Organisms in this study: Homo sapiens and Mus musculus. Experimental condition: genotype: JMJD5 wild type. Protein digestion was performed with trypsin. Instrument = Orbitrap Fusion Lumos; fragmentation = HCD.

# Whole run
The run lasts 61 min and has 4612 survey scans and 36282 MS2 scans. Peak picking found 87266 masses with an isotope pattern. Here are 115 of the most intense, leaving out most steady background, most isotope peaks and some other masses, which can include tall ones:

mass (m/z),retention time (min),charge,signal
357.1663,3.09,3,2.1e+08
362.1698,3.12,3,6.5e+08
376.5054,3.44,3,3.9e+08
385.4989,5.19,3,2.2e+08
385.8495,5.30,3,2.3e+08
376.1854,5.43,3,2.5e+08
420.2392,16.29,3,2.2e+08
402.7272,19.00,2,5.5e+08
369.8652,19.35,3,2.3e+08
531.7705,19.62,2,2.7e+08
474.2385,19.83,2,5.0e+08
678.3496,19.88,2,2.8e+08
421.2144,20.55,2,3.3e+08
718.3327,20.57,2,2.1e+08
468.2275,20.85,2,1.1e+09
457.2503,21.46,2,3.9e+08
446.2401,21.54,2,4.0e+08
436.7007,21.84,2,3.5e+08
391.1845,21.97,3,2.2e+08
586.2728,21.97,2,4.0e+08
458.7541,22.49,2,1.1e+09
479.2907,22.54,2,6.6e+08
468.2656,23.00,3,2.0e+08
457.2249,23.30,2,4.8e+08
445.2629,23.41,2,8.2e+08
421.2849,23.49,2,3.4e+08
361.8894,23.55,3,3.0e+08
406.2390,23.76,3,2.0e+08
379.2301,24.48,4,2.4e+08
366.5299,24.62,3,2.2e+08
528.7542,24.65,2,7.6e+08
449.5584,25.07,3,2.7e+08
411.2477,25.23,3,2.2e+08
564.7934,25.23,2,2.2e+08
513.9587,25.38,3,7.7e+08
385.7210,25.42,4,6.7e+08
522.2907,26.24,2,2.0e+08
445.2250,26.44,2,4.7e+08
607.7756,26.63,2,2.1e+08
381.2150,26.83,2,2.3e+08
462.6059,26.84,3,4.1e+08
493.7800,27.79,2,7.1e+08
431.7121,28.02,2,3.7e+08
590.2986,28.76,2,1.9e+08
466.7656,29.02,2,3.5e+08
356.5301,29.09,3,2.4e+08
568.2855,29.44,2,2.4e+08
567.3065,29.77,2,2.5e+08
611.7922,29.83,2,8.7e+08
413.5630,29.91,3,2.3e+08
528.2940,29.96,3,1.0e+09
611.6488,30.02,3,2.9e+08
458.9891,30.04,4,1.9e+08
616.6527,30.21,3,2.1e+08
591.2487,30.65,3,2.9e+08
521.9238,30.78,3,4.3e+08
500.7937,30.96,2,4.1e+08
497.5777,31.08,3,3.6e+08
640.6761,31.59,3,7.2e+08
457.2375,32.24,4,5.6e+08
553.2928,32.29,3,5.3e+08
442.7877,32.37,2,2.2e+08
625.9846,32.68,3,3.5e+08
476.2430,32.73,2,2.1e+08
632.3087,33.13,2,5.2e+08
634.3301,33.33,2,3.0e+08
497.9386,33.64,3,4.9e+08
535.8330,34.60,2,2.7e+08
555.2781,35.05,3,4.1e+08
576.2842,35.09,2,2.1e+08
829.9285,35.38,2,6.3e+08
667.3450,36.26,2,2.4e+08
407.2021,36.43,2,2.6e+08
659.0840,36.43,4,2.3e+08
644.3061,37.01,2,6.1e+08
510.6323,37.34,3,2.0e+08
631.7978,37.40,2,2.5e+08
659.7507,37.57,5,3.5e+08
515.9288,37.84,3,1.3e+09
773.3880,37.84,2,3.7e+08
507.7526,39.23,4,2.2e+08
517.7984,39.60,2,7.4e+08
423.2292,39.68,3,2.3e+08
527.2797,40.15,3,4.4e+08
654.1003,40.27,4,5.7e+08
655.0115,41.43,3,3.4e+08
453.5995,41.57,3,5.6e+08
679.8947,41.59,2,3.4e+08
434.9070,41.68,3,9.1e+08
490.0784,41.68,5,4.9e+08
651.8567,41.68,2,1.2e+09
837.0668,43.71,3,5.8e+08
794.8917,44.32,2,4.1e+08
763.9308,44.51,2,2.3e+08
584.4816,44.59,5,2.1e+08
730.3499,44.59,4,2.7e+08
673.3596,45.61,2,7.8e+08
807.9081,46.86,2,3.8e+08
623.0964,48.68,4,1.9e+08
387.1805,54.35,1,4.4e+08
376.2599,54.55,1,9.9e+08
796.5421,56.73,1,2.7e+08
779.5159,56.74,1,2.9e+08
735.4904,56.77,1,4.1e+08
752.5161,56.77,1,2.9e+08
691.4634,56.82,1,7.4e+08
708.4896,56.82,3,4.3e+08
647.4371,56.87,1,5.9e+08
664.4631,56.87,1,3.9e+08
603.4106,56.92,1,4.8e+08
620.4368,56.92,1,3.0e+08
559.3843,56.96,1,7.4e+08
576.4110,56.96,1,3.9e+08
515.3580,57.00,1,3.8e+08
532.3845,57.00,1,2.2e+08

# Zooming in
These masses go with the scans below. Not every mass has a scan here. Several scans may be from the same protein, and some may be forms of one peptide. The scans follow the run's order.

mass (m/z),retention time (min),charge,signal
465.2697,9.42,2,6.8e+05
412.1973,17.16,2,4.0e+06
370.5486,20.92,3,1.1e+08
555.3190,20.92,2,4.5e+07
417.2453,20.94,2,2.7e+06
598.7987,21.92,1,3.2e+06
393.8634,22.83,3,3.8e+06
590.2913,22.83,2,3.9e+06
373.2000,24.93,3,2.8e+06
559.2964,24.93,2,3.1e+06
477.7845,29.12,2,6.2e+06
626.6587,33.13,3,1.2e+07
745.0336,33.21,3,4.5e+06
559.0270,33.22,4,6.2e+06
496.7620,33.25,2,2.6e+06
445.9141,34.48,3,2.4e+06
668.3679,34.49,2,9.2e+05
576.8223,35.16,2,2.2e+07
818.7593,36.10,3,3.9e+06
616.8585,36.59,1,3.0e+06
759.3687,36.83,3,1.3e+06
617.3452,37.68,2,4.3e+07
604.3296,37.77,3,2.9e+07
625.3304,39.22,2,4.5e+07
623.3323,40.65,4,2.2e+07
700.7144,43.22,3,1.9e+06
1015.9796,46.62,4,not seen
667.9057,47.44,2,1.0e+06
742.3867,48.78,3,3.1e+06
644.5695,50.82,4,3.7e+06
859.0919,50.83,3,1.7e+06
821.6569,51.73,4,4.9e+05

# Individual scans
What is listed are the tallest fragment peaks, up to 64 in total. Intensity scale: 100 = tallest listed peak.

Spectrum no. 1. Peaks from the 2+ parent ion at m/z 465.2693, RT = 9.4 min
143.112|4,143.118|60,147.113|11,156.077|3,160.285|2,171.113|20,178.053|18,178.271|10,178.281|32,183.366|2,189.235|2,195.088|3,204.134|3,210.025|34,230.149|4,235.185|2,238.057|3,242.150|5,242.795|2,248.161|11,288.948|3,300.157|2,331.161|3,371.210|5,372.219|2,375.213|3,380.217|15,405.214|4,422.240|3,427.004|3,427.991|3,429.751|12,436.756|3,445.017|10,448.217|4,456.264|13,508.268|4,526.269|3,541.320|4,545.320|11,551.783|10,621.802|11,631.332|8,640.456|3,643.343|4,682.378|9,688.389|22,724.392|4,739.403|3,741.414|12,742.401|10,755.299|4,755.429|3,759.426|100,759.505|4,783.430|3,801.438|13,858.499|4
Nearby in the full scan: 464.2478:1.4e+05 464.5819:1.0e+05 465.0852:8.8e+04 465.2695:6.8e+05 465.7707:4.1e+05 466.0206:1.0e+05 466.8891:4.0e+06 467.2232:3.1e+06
Best match: AVAFRHTK
P(correct): 0.99
Peak labels: 143.12 is a2; 147.11 is y1; 171.11 is b2; 230.15 is y2-H2O; 242.15 is b3; 248.16 is y2; 371.21 is b4-H2O; 375.21 is int(AFR); 380.22 is y6++; 429.75 is y7++; 456.26 is parent-H2O++; 541.32 is y4; 545.32 is b5; 682.38 is b6; 688.39 is y5; 741.41 is y6-H2O; 742.40 is y6-NH3; 755.43 is a7; 759.43 is y6; 783.43 is b7; 858.50 is y7

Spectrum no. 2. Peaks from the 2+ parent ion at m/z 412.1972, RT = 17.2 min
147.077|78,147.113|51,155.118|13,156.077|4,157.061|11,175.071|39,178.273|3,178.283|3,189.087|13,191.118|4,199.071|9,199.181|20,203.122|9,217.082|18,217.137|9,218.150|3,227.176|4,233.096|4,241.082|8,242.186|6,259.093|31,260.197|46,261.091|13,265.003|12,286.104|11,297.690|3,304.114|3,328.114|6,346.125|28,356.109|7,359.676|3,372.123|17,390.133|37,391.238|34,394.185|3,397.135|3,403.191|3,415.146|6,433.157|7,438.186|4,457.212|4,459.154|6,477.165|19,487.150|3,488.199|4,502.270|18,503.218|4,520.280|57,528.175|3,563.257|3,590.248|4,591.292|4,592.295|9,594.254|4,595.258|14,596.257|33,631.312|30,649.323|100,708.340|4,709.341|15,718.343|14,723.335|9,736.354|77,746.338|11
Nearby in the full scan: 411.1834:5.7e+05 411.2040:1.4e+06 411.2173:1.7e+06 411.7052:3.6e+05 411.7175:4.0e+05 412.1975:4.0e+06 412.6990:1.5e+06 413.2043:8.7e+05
Best match: SSEEMIK
P(correct): 0.99
Peak labels: 147.08 is a2; 147.11 is y1; 157.06 is b2-H2O; 175.07 is b2; 189.09 is int(SE-CO); 199.07 is int(SE-H2O); 217.08 is int(SE); 233.10 is int(EM-CO); 241.08 is int(EE-H2O); 242.19 is y2-H2O; 259.09 is int(EE); 260.20 is y2; 261.09 is int(EM); 286.10 is b3-H2O; 304.11 is b3; 328.11 is int(SEE-H2O); 346.13 is int(SEE); 359.68 is y6-H2O++; 372.12 is int(EEM-H2O); 390.13 is int(EEM); 391.24 is y3; 403.19 is parent-H2O++; 415.15 is b4-H2O; 433.16 is b4; 477.17 is int(SEEM); 502.27 is y4-H2O; 503.22 is int(EEMI); 520.28 is y4; 631.31 is y5-H2O; 649.32 is y5; 718.34 is y6-H2O; 736.35 is y6

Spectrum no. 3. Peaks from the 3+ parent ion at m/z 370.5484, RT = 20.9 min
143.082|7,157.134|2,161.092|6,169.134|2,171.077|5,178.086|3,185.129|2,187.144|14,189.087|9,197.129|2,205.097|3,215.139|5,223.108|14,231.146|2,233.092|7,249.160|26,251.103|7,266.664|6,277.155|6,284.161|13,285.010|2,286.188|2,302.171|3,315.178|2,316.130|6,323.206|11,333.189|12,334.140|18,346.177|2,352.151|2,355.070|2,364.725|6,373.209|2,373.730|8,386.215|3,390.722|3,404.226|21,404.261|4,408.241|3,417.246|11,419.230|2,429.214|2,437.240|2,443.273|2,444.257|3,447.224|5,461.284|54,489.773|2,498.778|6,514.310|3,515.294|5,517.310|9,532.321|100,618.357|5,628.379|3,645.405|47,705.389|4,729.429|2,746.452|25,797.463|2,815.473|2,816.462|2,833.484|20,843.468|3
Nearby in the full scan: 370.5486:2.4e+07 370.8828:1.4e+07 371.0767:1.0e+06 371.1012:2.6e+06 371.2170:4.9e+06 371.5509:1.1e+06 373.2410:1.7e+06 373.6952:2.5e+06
Best match: IYSTLAGTRK
P(correct): 0.99
Peak labels: 157.13 is int(LA-CO); 161.09 is int(ST-CO); 171.08 is int(ST-H2O); 185.13 is int(LA); 187.14 is int(TL-CO); 189.09 is int(ST); 197.13 is int(TL-H2O); 215.14 is int(TL); 223.11 is int(YS-CO); 231.15 is y4++; 233.09 is int(YS-H2O); 249.16 is a2; 251.10 is int(YS); 266.66 is y5++; 277.16 is b2; 284.16 is int(STL-H2O); 286.19 is y2-NH3; 302.17 is int(STL); 315.18 is int(GTR); 323.21 is y6++; 334.14 is int(YST-H2O); 346.18 is b3-H2O; 352.15 is int(YST); 364.73 is y7-H2O++; 373.21 is int(STLA); 373.73 is y7++; 386.22 is int(AGTR); 404.26 is y3; 408.24 is y8-H2O++; 417.25 is y8++; 443.27 is y4-H2O; 444.26 is y4-NH3; 447.22 is b4-H2O; 461.28 is y4; 489.77 is y9-H2O++; 498.78 is y9++; 514.31 is y5-H2O; 515.29 is y5-NH3; 532.32 is y5; 628.38 is y6-NH3; 645.41 is y6; 729.43 is y7-NH3; 746.45 is y7; 815.47 is y8-H2O; 816.46 is y8-NH3; 833.48 is y8

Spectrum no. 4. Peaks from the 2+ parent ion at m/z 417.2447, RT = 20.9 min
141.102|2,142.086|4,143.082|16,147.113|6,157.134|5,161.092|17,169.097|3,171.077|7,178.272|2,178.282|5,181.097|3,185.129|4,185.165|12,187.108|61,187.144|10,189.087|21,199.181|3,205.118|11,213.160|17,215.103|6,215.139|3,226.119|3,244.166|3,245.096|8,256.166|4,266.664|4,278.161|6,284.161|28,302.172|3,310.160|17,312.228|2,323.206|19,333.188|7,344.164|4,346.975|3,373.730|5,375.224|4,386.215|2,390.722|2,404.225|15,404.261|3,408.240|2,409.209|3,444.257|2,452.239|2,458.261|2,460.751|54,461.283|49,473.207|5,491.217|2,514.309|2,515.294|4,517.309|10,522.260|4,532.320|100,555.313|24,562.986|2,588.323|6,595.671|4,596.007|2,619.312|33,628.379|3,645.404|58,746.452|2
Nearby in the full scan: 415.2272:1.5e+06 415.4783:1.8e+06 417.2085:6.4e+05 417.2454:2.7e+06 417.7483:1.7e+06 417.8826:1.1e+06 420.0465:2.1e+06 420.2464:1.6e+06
Against scan 3, the neutral mass is about 276.15 Da lighter. The two peak together, so the shorter may have broken off the longer in the ion source. The peaks in common include scan 3's y3, y4, y5, y5++, y6, y6++, y7 and y7++.
Best match: STLAGTRK
P(correct): 0.99
Peak labels: 147.11 is y1; 157.13 is int(LA-CO); 161.09 is a2; 171.08 is b2-H2O; 185.13 is int(LA); 187.14 is int(TL-CO); 189.09 is b2; 215.14 is int(TL); 266.66 is y5++; 284.16 is b3-H2O; 302.17 is b3; 323.21 is y6++; 373.73 is y7++; 386.22 is int(AGTR); 404.26 is y3; 408.24 is parent-H2O++; 444.26 is y4-NH3; 461.28 is y4; 514.31 is y5-H2O; 515.29 is y5-NH3; 532.32 is y5; 628.38 is y6-NH3; 645.40 is y6; 746.45 is y7

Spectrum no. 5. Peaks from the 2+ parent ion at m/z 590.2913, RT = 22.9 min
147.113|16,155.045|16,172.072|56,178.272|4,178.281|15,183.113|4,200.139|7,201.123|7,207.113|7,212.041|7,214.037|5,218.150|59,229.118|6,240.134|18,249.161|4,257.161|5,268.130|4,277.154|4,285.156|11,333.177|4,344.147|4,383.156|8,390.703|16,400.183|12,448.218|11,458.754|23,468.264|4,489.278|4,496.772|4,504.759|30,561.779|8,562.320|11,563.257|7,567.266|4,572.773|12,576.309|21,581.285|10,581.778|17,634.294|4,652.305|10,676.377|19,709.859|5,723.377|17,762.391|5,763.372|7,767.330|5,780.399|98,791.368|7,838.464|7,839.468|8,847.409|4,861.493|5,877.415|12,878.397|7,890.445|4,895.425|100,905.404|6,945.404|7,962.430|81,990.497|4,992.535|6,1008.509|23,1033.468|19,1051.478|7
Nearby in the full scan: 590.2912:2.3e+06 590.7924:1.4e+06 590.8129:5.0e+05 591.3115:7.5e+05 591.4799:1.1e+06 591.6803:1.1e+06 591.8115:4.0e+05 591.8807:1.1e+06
Best match: GNLDGFSRDAK
P(correct): 0.99
Peak labels: 147.11 is y1; 155.05 is b2-NH3; 172.07 is b2; 200.14 is y2-H2O; 201.12 is y2-NH3; 218.15 is y2; 229.12 is int(LD); 257.16 is a3; 268.13 is b3-NH3; 285.16 is b3; 333.18 is y3; 383.16 is b4-NH3; 390.70 is y7++; 400.18 is b4; 448.22 is y8++; 489.28 is y4; 504.76 is y9++; 561.78 is y10++; 576.31 is y5; 581.29 is parent-H2O++; 581.78 is parent-NH3++; 723.38 is y6; 762.39 is y7-H2O; 763.37 is y7-NH3; 780.40 is y7; 847.41 is b8; 877.42 is y8-H2O; 878.40 is y8-NH3; 895.43 is y8; 945.40 is b9-NH3; 962.43 is b9; 990.50 is y9-H2O; 1008.51 is y9; 1033.47 is b10

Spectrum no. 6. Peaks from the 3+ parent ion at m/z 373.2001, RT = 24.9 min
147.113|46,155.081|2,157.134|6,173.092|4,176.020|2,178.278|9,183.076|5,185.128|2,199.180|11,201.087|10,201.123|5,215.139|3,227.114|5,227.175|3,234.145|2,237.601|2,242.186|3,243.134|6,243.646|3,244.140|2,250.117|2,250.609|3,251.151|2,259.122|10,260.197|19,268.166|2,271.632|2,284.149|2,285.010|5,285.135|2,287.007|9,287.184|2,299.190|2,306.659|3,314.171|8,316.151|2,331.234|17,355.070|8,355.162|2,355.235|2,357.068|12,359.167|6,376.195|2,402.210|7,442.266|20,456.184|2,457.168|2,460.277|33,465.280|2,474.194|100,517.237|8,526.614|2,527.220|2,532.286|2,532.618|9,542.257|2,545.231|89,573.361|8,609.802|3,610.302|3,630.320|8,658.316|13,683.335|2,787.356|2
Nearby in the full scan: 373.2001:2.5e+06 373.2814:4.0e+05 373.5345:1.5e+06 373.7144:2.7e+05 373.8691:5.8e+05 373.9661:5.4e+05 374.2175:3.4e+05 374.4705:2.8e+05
Best match: SRDDALEAIK
P(correct): 0.99
Peak labels: 147.11 is y1; 157.13 is int(AL-CO); 173.09 is int(EA-CO); 183.08 is int(EA-H2O); 185.13 is int(AL); 201.09 is int(EA); 215.14 is int(LE-CO); 227.11 is b2-NH3; 237.60 is b4++; 242.19 is y2-H2O; 243.13 is int(LE); 244.14 is b2; 260.20 is y2; 287.18 is y5++; 314.17 is int(ALE); 331.23 is y3; 359.17 is b3; 442.27 is y4-H2O; 456.18 is b4-H2O; 457.17 is b4-NH3; 460.28 is y4; 474.19 is b4; 517.24 is a5; 527.22 is b5-H2O; 545.23 is b5; 573.36 is y5; 630.32 is a6; 658.32 is b6; 787.36 is b7

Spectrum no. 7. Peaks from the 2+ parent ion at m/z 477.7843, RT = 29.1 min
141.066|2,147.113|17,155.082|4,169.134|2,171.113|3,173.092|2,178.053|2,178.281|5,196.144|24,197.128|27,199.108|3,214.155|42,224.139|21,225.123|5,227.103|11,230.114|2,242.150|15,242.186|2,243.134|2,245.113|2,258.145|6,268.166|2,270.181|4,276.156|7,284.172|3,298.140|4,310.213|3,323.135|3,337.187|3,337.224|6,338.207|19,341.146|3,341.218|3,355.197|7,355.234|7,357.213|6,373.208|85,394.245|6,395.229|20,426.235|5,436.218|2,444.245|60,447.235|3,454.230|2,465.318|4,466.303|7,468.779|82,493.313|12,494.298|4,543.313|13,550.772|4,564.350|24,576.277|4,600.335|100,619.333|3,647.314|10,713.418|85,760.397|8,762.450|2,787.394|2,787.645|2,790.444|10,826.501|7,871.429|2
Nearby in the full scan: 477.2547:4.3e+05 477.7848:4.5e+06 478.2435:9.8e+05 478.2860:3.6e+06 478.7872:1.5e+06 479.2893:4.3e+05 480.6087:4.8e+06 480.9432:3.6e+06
Best match: QLIGVAPEK
P(correct): 0.50
Runners-up: QLLGVAPEK (prob. 0.50)
Peak labels (first sequence): 147.11 is y1; 171.11 is int(IG); 199.11 is int(PE-CO); 214.16 is a2; 224.14 is b2-H2O; 225.12 is b2-NH3; 227.10 is int(PE); 242.15 is b2; 258.15 is y2-H2O; 268.17 is int(VAP); 270.18 is int(IGV); 276.16 is y2; 298.14 is int(APE); 337.22 is b3-H2O; 338.21 is b3-NH3; 341.22 is int(IGVA); 355.20 is y3-H2O; 355.23 is b3; 357.21 is y7++; 373.21 is y3; 394.25 is b4-H2O; 395.23 is b4-NH3; 426.24 is y4-H2O; 444.25 is y4; 468.78 is parent-H2O++; 493.31 is b5-H2O; 494.30 is b5-NH3; 543.31 is y5; 564.35 is b6-H2O; 600.34 is y6; 713.42 is y7; 790.44 is b8-H2O; 826.50 is y8

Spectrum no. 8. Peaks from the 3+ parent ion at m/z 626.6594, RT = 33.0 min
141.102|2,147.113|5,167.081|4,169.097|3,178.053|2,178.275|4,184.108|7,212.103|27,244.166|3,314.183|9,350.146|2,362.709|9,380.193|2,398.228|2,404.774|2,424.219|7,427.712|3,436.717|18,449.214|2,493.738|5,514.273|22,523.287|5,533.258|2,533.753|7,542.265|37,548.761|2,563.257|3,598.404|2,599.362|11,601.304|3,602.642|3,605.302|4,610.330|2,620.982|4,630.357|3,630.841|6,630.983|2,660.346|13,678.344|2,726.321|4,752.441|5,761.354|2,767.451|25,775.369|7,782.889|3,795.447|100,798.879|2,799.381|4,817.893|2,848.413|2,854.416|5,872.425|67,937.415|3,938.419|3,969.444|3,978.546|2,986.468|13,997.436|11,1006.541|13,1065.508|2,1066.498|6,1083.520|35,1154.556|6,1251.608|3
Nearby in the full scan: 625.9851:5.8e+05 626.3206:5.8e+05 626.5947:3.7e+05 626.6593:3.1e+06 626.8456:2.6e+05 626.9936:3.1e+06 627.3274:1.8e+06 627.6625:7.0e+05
Best match: (carb)-SRINLPAPNPDHVGGYK
P(correct): 0.85
Peak labels: 141.10 is int(PA-CO); 147.11 is y1; 169.10 is int(PA); 184.11 is int(PN-CO); 212.10 is int(PN); 314.18 is b5++; 350.15 is int(PDH); 362.71 is b6++; 380.19 is int(PAPN); 398.23 is b7++; 424.22 is y4; 427.71 is y8-H2O++; 436.72 is y8++; 449.21 is int(PDHV); 493.74 is y9++; 514.27 is b4; 523.29 is y5; 533.26 is y10-H2O++; 533.75 is y10-NH3++; 542.27 is y10++; 563.26 is int(PDHVGG); 601.30 is b11-NH3++; 610.33 is b5-NH3; 620.98 is parent-NH3+++; 660.35 is y6; 678.34 is b12++; 767.45 is a7; 775.37 is y7; 795.45 is b7; 854.42 is y8-H2O; 872.43 is y8; 969.44 is y9-NH3; 978.55 is a9; 986.47 is y9; 1006.54 is b9; 1065.51 is y10-H2O; 1066.50 is y10-NH3; 1083.52 is y10; 1154.56 is y11; 1251.61 is y12

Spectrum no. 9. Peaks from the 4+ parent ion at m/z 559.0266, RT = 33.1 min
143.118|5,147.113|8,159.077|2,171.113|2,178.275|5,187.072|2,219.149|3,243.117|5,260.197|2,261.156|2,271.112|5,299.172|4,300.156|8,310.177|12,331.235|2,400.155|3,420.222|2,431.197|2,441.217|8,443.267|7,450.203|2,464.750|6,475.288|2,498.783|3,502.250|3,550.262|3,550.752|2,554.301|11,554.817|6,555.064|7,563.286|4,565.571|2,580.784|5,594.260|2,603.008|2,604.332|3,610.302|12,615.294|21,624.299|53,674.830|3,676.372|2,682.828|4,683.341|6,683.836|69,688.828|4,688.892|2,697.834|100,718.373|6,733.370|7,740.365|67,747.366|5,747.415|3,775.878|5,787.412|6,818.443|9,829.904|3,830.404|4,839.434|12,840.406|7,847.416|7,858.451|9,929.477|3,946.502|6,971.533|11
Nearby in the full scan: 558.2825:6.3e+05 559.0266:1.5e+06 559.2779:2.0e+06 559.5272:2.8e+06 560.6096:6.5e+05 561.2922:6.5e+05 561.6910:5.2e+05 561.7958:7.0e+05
Best match: TRMQNQRSTGSFVGELMYK
P(correct): 0.99
Peak labels: 147.11 is y1; 159.08 is int(TG); 187.07 is int(GE); 300.16 is int(GEL); 310.18 is y2; 420.22 is y7++; 431.20 is int(GELM); 441.22 is y3; 554.30 is y4; 580.78 is b10++; 615.29 is b11-H2O++; 624.30 is b11++; 683.34 is y5; 688.83 is b12-H2O++; 697.83 is b12++; 740.37 is y6; 747.37 is b13++; 775.88 is b14++; 839.43 is y7; 840.41 is b15++

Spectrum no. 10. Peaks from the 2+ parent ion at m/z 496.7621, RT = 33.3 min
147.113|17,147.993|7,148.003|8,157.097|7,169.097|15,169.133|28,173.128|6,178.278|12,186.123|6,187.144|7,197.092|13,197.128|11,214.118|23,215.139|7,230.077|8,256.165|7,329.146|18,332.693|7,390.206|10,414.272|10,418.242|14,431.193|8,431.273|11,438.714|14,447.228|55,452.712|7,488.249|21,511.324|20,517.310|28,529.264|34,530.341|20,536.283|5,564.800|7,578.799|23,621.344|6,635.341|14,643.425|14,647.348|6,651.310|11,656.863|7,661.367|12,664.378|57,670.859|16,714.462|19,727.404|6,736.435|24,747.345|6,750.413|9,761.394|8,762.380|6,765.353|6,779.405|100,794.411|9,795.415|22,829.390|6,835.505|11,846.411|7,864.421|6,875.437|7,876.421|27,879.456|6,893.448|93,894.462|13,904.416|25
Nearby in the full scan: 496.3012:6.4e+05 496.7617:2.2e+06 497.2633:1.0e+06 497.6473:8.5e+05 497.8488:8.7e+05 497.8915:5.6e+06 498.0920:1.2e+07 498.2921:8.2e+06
Best match: VNDFVRDK
P(correct): 0.99
Peak labels: 147.11 is y1; 186.12 is a2; 197.09 is b2-NH3; 214.12 is b2; 230.08 is int(ND); 329.15 is b3; 332.69 is y5++; 390.21 is y6++; 418.24 is y3; 438.71 is y7-NH3++; 447.23 is y7++; 488.25 is parent-NH3++; 517.31 is y4; 647.35 is y5-NH3; 664.38 is y5; 761.39 is y6-H2O; 762.38 is y6-NH3; 779.41 is y6; 829.39 is b7-NH3; 846.41 is b7; 875.44 is y7-H2O; 876.42 is y7-NH3; 893.45 is y7

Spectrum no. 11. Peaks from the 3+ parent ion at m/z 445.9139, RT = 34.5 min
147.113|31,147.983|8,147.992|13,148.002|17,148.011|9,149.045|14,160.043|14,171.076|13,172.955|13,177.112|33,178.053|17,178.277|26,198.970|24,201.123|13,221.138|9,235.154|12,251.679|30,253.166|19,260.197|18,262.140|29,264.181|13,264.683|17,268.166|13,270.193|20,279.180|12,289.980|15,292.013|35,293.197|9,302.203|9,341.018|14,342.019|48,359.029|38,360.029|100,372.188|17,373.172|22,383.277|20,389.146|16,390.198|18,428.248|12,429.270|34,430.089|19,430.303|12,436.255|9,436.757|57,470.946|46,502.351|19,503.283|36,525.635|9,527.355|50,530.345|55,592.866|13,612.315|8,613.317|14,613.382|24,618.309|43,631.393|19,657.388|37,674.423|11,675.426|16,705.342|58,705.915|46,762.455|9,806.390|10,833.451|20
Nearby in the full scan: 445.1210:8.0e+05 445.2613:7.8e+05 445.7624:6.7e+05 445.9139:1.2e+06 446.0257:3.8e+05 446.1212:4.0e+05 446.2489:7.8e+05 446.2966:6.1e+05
Best match: IRLFTSDLQDK
P(correct): 0.99
Peak labels: 147.11 is y1; 253.17 is b2-NH3; 262.14 is y2; 270.19 is b2; 372.19 is y3-H2O; 373.17 is y3-NH3; 383.28 is b3; 390.20 is y3; 502.35 is a4; 503.28 is y4; 530.35 is b4; 613.38 is b5-H2O; 618.31 is y5; 631.39 is b5; 705.34 is y6; 806.39 is y7; 833.45 is b7

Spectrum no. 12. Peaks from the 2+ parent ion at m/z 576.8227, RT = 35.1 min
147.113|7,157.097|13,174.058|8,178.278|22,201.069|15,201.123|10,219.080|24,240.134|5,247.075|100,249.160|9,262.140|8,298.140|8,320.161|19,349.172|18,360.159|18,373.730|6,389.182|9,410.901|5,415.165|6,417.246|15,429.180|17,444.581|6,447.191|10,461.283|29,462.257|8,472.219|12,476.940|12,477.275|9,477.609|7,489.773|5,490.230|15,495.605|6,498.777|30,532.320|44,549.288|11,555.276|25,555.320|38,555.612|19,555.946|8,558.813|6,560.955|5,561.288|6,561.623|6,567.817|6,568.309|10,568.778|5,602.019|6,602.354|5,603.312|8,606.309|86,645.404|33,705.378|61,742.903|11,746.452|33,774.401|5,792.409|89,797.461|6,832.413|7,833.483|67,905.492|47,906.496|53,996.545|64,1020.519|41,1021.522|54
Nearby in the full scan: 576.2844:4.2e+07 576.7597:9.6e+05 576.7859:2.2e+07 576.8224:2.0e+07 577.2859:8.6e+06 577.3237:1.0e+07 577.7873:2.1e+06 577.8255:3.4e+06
Against scan 3, this peptide measures about 43.01 Da heavier. The peaks in common include scan 3's y4, y5, y6, y7, y7++, y8, y8++ and y9++. Shifted by that mass: scan 3's b2 to 320.16.
Best match: (carb)-IYSTLAGTRK
P(correct): 0.80
Peak labels: 147.11 is y1; 157.10 is b1; 320.16 is b2; 373.73 is y7++; 389.18 is b3-H2O; 417.25 is y8++; 461.28 is y4; 489.77 is y9-H2O++; 490.23 is b4-H2O; 498.78 is y9++; 532.32 is y5; 567.82 is parent-H2O++; 568.31 is parent-NH3++; 603.31 is b5-H2O; 645.40 is y6; 746.45 is y7; 832.41 is b8-H2O; 833.48 is y8; 996.55 is y9

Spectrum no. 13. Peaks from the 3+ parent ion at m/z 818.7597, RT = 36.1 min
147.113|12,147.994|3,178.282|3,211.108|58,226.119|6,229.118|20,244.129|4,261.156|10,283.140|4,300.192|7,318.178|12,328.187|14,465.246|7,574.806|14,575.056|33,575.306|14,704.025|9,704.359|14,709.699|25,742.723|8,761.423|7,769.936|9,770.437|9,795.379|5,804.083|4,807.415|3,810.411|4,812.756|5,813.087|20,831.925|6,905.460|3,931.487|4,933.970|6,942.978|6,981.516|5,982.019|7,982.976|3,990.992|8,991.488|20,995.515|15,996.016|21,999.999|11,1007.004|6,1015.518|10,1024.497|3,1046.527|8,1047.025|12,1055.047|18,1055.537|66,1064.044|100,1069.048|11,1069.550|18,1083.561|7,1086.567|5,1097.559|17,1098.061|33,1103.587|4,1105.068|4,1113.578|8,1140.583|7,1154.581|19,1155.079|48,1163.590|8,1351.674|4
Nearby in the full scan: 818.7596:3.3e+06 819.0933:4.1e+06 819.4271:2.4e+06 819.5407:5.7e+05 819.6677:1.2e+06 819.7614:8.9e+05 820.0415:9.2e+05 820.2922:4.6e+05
Best match: (ac)-SVVPPNRSQTGWPRGVTQFGNK
P(correct): 0.90
Peak labels: 147.11 is y1; 211.11 is b2-H2O; 229.12 is b2; 244.13 is y2-NH3; 261.16 is y2; 300.19 is a3; 318.18 is y3; 328.19 is b3; 465.25 is y4; 709.70 is y19+++; 742.72 is y20+++; 812.76 is parent-H2O+++; 813.09 is parent-NH3+++; 831.93 is y15++; 931.49 is b17++; 995.52 is b18++; 996.02 is b18++ M+1; 1007.00 is y18-NH3++; 1015.52 is y18++; 1055.05 is y19-H2O++; 1055.54 is y19-NH3++; 1064.04 is y19++; 1069.05 is b19++; 1069.55 is b19++ M+1; 1086.57 is y10-NH3; 1097.56 is b20++; 1098.06 is b20++ M+1; 1103.59 is y10; 1105.07 is y20-NH3++; 1113.58 is y20++; 1154.58 is b21++; 1155.08 is b21++ M+1; 1351.67 is b12

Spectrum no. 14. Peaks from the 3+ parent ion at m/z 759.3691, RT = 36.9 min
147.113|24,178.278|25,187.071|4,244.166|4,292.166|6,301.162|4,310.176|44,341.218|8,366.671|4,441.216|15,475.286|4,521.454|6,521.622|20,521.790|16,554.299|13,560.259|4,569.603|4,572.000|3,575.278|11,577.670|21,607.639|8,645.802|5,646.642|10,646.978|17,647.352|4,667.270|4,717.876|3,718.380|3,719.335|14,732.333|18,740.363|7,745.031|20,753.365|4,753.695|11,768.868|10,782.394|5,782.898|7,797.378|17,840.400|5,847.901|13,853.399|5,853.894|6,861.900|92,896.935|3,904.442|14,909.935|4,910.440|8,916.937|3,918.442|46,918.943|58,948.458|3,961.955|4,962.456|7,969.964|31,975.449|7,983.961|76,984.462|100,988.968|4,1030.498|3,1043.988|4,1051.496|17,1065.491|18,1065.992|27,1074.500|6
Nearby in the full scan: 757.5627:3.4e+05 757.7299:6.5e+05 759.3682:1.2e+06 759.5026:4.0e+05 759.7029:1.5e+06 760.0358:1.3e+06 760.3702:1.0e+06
Best match: (carb)-TRMQNQRSTGSFVGELMYK
P(correct): 0.45
Peak labels: 147.11 is y1; 187.07 is int(GE); 292.17 is y2-H2O; 301.16 is b2; 310.18 is y2; 441.22 is y3; 554.30 is y4; 560.26 is b4; 645.80 is b11++; 719.34 is b12++; 740.36 is y6; 753.37 is parent-H2O+++; 753.70 is parent-NH3+++; 768.87 is b13++; 797.38 is b14++; 861.90 is b15++; 909.94 is b16-NH3++; 910.44 is b16-NH3++ M+1; 918.44 is b16++; 918.94 is b16++ M+1; 975.45 is b17-NH3++; 983.96 is b17++; 984.46 is b17++ M+1; 1065.49 is b18++; 1065.99 is b18++ M+1

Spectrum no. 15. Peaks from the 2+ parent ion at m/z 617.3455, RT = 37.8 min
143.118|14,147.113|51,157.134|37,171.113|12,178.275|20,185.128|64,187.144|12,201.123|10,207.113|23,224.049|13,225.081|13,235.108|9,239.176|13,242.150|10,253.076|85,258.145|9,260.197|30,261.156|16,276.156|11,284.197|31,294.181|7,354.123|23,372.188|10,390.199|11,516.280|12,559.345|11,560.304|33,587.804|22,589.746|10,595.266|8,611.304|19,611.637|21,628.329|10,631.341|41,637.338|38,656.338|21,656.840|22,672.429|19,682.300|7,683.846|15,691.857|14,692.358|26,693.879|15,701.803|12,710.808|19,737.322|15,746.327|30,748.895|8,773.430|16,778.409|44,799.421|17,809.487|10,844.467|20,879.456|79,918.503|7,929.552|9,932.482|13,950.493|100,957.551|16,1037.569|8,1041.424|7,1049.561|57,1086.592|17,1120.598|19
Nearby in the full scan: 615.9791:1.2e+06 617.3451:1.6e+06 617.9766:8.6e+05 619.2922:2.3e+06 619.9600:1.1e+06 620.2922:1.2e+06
Best match: LAVATFAGIENK
P(correct): 0.99
Peak labels: 143.12 is int(AV-CO); 147.11 is y1; 157.13 is a2; 171.11 is int(AV); 185.13 is b2; 242.15 is int(AVA); 261.16 is y2; 284.20 is b3; 372.19 is y3-H2O; 390.20 is y3; 516.28 is y10-H2O++; 560.30 is y5; 631.34 is y6; 778.41 is y7; 879.46 is y8; 932.48 is y9-H2O; 950.49 is y9; 1049.56 is y10; 1120.60 is y11

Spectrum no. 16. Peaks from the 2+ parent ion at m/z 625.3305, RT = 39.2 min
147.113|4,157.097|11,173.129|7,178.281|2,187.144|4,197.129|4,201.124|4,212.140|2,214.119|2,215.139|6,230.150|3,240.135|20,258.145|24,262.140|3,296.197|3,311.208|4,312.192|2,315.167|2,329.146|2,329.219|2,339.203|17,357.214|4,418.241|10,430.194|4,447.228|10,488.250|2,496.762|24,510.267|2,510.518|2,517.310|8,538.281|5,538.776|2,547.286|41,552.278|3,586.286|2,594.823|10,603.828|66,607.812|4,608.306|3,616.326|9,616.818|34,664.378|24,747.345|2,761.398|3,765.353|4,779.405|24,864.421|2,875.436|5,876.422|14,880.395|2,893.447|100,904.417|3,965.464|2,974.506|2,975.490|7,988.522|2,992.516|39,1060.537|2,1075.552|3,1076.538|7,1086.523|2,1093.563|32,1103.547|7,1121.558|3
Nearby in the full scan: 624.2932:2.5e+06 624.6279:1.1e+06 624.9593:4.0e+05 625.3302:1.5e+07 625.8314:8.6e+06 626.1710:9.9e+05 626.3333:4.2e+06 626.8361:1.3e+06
Compared with scan 10, the neutral mass is about 257.14 Da heavier. Recurring here: that scan's y1, y3, y4, y5, y6, y7 and y7++. Shifted by that mass: that scan's b3 to 586.29 (b5 here), b7 to 1103.55 (b9 here).
Best match: (carb)-LTVNDFVRDK
P(correct): 0.65
Peak labels: 147.11 is y1; 157.10 is b1; 173.13 is int(TV-CO); 201.12 is int(TV); 214.12 is int(VN); 230.15 is a2; 240.14 is b2-H2O; 258.15 is b2; 262.14 is y2; 315.17 is int(TVN); 329.15 is int(VND); 329.22 is a3; 339.20 is b3-H2O; 357.21 is b3; 418.24 is y3; 430.19 is int(TVND); 447.23 is y7++; 488.25 is y8-NH3++; 496.76 is y8++; 517.31 is y4; 538.28 is y9-H2O++; 538.78 is y9-NH3++; 547.29 is y9++; 552.28 is b9++; 586.29 is b5; 616.33 is parent-H2O++; 616.82 is parent-NH3++; 664.38 is y5; 761.40 is y6-H2O; 779.41 is y6; 875.44 is y7-H2O; 876.42 is y7-NH3; 893.45 is y7; 974.51 is y8-H2O; 975.49 is y8-NH3; 988.52 is b8; 992.52 is y8; 1075.55 is y9-H2O; 1076.54 is y9-NH3; 1086.52 is b9-NH3; 1093.56 is y9; 1103.55 is b9

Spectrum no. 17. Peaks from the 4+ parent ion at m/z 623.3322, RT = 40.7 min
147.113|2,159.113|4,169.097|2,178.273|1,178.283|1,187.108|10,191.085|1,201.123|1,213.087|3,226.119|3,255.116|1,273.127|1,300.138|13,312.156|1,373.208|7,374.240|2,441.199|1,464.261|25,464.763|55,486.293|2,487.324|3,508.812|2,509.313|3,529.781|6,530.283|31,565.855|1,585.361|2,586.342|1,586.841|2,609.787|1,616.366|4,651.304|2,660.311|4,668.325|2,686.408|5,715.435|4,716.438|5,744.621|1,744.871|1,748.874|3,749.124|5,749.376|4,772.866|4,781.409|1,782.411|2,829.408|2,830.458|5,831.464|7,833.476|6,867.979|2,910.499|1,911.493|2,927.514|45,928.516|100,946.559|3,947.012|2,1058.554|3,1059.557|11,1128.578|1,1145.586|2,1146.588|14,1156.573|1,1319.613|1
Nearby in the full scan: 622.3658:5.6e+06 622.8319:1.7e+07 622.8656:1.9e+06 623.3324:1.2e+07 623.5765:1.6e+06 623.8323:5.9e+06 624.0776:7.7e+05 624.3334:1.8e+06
Best match: unassigned
Seems to contain ions of: VSMPDVELNLK/2 at m/z 622.83, with 147.11 is y1; 187.11 is b2; 374.24 is y3; 487.32 is y4; 616.37 is y5; 715.44 is y6; 830.46 is y7; 927.51 is y8; 1058.55 is y9; 1145.59 is y10

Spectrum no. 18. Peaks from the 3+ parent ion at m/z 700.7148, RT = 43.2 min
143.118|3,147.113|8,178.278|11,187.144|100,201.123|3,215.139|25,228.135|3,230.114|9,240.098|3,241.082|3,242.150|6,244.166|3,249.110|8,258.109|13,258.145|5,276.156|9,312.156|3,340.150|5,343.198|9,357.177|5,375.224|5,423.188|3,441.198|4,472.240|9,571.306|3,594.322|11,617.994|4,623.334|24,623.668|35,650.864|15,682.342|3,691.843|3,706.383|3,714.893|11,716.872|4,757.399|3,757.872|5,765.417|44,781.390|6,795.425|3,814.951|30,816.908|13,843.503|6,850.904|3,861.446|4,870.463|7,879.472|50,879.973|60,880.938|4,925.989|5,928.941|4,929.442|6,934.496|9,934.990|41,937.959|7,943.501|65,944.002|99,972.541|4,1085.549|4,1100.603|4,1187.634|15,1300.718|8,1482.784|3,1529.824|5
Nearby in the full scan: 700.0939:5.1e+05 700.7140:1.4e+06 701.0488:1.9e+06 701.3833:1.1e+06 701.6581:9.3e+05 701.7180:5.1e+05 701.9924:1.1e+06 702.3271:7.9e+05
Best match: TLQEVTQLSQEAQRIVEK
P(correct): 0.99
Peak labels: 147.11 is y1; 187.14 is a2; 201.12 is int(VT); 215.14 is b2; 230.11 is int(TQ); 240.10 is int(QE-H2O); 242.15 is int(LQ); 258.11 is int(QE); 258.15 is y2-H2O; 276.16 is y2; 343.20 is b3; 357.18 is int(QEV); 375.22 is y3; 472.24 is b4; 571.31 is b5; 594.32 is y10++; 650.86 is y11++; 706.38 is y12-NH3++; 714.89 is y12++; 765.42 is y13++; 814.95 is y14++; 843.50 is y7; 870.46 is y15-H2O++; 879.47 is y15++; 879.97 is y15++ M+1; 934.50 is y16-H2O++; 934.99 is y16-NH3++; 943.50 is y16++; 944.00 is y16++ M+1; 972.54 is y8; 1100.60 is y9; 1187.63 is y10; 1300.72 is y11; 1529.82 is y13

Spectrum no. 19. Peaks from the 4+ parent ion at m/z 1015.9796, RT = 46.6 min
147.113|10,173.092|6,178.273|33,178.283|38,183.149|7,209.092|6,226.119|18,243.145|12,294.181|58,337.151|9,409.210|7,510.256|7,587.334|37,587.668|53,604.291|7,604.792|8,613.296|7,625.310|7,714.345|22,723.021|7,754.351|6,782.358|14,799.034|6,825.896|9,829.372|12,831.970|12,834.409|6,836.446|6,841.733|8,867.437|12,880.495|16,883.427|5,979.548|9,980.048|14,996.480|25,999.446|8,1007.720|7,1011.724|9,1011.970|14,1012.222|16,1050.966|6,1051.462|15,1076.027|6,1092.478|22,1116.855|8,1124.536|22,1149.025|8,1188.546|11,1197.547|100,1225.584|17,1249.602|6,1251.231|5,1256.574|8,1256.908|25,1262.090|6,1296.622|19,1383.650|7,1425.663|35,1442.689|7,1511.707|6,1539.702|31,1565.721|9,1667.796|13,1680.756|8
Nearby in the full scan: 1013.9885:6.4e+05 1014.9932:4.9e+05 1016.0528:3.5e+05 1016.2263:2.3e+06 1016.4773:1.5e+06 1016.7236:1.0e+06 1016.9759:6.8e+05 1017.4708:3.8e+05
Best match: YSAFRELEQTAENKPLGESFAEFRSAGTDDGFTDFK
P(correct): 0.99
Peak labels: 147.11 is y1; 173.09 is int(TA); 243.15 is int(NK); 294.18 is y2; 409.21 is y3; 510.26 is y4; 604.29 is b10-H2O++; 604.79 is b10-H2O++ M+1; 613.30 is b10++; 625.31 is b5; 714.35 is y6; 754.35 is b6; 782.36 is y14++; 825.90 is b14-NH3++; 829.37 is y7; 834.41 is b14++; 867.44 is b7; 996.48 is b8; 999.45 is y18++; 1011.72 is parent-NH3++++; 1011.97 is parent-NH3++++ M+1; 1012.22 is parent-NH3++++ M+2; 1076.03 is b19++; 1092.48 is y20++; 1124.54 is b9; 1149.03 is y21++; 1188.55 is y22-H2O++; 1197.55 is y22++; 1225.58 is b10; 1249.60 is b22++; 1256.57 is b34+++; 1256.91 is b34+++ M+1; 1296.62 is b11; 1425.66 is b12; 1511.71 is a13; 1539.70 is b13; 1667.80 is b14

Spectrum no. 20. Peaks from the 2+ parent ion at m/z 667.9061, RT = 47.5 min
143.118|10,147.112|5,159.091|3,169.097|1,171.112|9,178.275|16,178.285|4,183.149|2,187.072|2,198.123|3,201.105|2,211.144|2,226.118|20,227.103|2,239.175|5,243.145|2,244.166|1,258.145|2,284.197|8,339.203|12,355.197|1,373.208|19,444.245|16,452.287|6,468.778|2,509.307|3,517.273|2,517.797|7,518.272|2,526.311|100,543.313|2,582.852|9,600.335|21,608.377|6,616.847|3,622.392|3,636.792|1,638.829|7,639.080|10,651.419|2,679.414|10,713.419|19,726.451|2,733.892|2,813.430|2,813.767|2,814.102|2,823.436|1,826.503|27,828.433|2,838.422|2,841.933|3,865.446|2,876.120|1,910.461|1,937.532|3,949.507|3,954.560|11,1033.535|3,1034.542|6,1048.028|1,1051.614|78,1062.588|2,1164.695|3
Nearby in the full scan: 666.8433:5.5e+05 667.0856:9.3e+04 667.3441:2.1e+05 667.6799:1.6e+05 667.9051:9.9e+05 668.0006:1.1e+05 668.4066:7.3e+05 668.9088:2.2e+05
Best match: GLIPQLIGVAPEK
P(correct): 0.50
Runners-up: GLLPQLLGVAPEK (prob. 0.50)
Peak labels (first sequence): 143.12 is a2; 147.11 is y1; 169.10 is int(AP); 171.11 is b2; 183.15 is int(IP-CO); 198.12 is int(PQ-CO); 211.14 is int(IP); 226.12 is int(PQ); 227.10 is int(PE); 258.15 is y2-H2O; 284.20 is b3; 339.20 is int(IPQ); 355.20 is y3-H2O; 373.21 is y3; 444.25 is y4; 452.29 is int(LIPQ); 468.78 is y9-H2O++; 509.31 is b5; 517.80 is y10-NH3++; 526.31 is y10++; 543.31 is y5; 582.85 is y11++; 600.34 is y6; 608.38 is int(PQLIGV); 622.39 is b6; 713.42 is y7; 826.50 is y8; 937.53 is y9-NH3; 954.56 is y9; 1051.61 is y10; 1164.70 is y11

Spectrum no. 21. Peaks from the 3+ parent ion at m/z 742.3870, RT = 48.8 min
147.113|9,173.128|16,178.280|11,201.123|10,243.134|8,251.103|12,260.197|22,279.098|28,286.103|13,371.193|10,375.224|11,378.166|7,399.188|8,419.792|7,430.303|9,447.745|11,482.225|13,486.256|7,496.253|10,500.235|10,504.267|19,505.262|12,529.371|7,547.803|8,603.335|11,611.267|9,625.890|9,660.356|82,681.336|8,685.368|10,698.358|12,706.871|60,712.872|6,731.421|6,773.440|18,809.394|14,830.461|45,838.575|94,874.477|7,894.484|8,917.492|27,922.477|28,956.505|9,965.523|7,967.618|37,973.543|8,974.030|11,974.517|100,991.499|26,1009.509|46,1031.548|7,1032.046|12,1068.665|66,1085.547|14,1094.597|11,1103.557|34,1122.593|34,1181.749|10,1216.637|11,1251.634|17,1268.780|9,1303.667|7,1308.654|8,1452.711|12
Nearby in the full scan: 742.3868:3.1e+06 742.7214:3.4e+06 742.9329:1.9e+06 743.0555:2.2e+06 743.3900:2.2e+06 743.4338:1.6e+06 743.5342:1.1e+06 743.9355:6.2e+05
Best match: YDVFRQLSLEGSGLGVEDLK
P(correct): 0.99
Peak labels: 147.11 is y1; 173.13 is int(LS-CO); 201.12 is int(LS); 243.13 is int(LE); 251.10 is a2; 260.20 is y2; 279.10 is b2; 375.22 is y3; 378.17 is b3; 486.26 is y4-H2O; 496.25 is b8-H2O++; 504.27 is y4; 505.26 is b8++; 603.34 is y5; 660.36 is y6; 681.34 is b5; 773.44 is y7; 809.39 is b6; 830.46 is y8; 894.48 is a7; 917.49 is y9; 922.48 is b7; 956.51 is y10-H2O; 965.52 is y18-NH3++; 974.03 is y18++; 974.52 is y10; 991.50 is b8-H2O; 1009.51 is b8; 1031.55 is y19++; 1032.05 is y19++ M+1; 1085.55 is y11-H2O; 1094.60 is a9; 1103.56 is y11; 1122.59 is b9; 1216.64 is y12; 1251.63 is b10; 1303.67 is y13; 1308.65 is b11; 1452.71 is b13
Probable second peptide in the scan: ESSLTEPVIVGLLK/2 at m/z 742.93, with 430.30 is y4; 529.37 is y5; 838.58 is y8; 967.62 is y9; 1068.67 is y10; 1181.75 is y11; 1268.78 is y12

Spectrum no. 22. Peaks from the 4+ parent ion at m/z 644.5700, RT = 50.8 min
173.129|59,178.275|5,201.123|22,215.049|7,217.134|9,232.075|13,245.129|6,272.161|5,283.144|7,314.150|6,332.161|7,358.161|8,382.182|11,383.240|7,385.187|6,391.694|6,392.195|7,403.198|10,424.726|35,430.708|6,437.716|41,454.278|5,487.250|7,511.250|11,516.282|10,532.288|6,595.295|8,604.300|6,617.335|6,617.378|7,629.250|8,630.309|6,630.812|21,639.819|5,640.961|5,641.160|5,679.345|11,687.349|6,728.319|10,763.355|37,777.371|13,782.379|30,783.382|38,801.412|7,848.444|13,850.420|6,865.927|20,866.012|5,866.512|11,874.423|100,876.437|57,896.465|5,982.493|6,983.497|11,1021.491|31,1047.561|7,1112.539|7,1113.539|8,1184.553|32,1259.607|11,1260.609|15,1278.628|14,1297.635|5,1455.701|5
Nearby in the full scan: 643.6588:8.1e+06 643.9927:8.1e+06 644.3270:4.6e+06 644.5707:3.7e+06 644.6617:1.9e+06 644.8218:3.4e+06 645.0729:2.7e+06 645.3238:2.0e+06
Best match: AC(cam)FLRDIPFSAIYFPC(cam)YAHVK
P(correct): 0.99
Peak labels: 217.13 is int(PF-CO); 232.08 is b2; 245.13 is int(PF); 272.16 is int(SAI); 314.15 is int(PFS-H2O); 332.16 is int(PFS); 382.18 is b6++; 383.24 is y3; 403.20 is int(PFSA); 437.72 is y7++; 454.28 is y4; 487.25 is b8++; 511.25 is y8++; 516.28 is int(PFSAI); 532.29 is int(FLRD); 595.30 is b10-H2O++; 604.30 is b10++; 617.34 is y5; 629.25 is int(PC(cam)YAH); 630.81 is b11-H2O++; 639.82 is b11++; 679.35 is int(PFSAIY); 687.35 is b12-H2O++; 728.32 is int(PC(cam)YAHV); 763.36 is b6; 777.37 is y6; 848.44 is a7; 850.42 is y14++; 874.42 is y7; 876.44 is b7; 1021.49 is y8; 1184.55 is y9; 1260.61 is b11-H2O; 1278.63 is b11; 1297.64 is y10; 1455.70 is y12

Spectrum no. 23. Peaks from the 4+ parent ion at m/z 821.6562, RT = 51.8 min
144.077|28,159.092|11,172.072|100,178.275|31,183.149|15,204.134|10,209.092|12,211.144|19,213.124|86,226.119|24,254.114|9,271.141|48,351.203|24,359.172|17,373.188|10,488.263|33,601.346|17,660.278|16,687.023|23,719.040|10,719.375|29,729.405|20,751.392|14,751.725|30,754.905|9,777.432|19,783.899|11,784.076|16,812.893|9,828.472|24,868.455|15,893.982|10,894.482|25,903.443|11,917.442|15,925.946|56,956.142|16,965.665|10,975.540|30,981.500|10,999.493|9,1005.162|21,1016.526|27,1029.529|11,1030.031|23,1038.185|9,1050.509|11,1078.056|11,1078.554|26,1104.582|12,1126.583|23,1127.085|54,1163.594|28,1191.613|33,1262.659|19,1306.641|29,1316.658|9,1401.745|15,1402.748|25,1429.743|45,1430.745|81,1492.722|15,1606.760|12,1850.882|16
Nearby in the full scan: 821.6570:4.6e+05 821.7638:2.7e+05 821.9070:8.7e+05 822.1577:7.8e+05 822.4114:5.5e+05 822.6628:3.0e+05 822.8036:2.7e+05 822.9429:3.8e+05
Best match: (carb)-QVFGQTTIHQHIPFNWDSEFVQLHFGK
P(correct): 0.90
Peak labels: 144.08 is a1; 159.09 is immonium W; 172.07 is b1; 204.13 is y2; 254.11 is b2-NH3; 271.14 is b2; 351.20 is y3; 359.17 is int(PFN); 488.26 is y4; 601.35 is y5; 660.28 is int(PFNWD); 729.41 is y6; 828.47 is y7; 917.44 is y15-NH3++; 925.95 is y15++; 956.14 is y24+++; 975.54 is y8; 1005.16 is y25+++; 1038.19 is y26+++; 1104.58 is y9; 1191.61 is y10; 1306.64 is y11; 1492.72 is y12; 1606.76 is y13; 1850.88 is y15

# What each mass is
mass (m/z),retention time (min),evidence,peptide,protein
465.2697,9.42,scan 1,AVAFRHTK,SYNRG
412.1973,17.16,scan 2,SSEEMIK,SYNRG
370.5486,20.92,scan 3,IYSTLAGTRK,SLC25A13 (or a close relative)
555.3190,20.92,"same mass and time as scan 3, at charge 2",IYSTLAGTRK,SLC25A13 (or a close relative)
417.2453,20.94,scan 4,STLAGTRK,SLC25A13 (or a close relative)
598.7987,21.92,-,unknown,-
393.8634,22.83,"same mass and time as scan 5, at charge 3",GNLDGFSRDAK,SYNRG
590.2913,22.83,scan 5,GNLDGFSRDAK,SYNRG
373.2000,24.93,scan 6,SRDDALEAIK,SYNRG
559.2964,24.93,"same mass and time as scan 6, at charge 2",SRDDALEAIK,SYNRG
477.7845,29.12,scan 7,QLIGVAPEK (I or L uncertain),SLC25A13 (or a close relative)
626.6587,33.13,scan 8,(carb)-SRINLPAPNPDHVGGYK,SLC25A13
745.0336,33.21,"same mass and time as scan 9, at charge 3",TRMQNQRSTGSFVGELMYK,SLC25A13
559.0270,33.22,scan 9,TRMQNQRSTGSFVGELMYK,SLC25A13
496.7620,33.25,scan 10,VNDFVRDK,SLC25A13 (or a close relative)
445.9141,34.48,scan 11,IRLFTSDLQDK,NUP37
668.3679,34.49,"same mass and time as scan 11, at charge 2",IRLFTSDLQDK,NUP37
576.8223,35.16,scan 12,(carb)-IYSTLAGTRK (uncertain),"SLC25A13 (or a close relative), if the peptide is right"
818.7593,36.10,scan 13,(ac)-SVVPPNRSQTGWPRGVTQFGNK,NUDT21
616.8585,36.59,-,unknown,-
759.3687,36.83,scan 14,(carb)-TRMQNQRSTGSFVGELMYK (only a guess),"SLC25A13, if the peptide is right"
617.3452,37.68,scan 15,LAVATFAGIENK,SLC25A13
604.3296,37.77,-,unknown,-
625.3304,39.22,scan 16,(carb)-LTVNDFVRDK (uncertain),"SLC25A13 (or a close relative), if the peptide is right"
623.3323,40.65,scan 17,unknown,-
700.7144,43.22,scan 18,TLQEVTQLSQEAQRIVEK,HADHA
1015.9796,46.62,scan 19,YSAFRELEQTAENKPLGESFAEFRSAGTDDGFTDFK,SYNRG
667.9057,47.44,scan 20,GLIPQLIGVAPEK (I or L uncertain),SLC25A13 (or a close relative)
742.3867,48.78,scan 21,YDVFRQLSLEGSGLGVEDLK,SYNRG
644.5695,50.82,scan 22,AC(cam)FLRDIPFSAIYFPC(cam)YAHVK,SLC25A13
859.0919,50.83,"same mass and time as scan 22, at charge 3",AC(cam)FLRDIPFSAIYFPC(cam)YAHVK,SLC25A13
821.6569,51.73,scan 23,(carb)-QVFGQTTIHQHIPFNWDSEFVQLHFGK,SLC25A13

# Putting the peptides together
- Scans 1, 2, 5, 6, 19 and 21: 6 peptides of Synergin gamma (SYNRG, Q9UMZ2). These scans cover residues 164-184, 539-574, 745-764, 797-804 and 1050-1056 of its 1314 residues.
- Scans 3, 4, 7, 8, 9, 10, 15, 20, 22 and 23: 10 peptides of Electrogenic aspartate/glutamate antiporter SLC25A13, mitochondrial (SLC25A13, Q9UJS0). These scans cover residues 114-140, 236-245, 354-372, 393-405, 411-418, 488-508 and 625-653 of its 675 residues. 5 of the peptides could also come from a close relative. Scans 12, 14 and 16 may belong here too.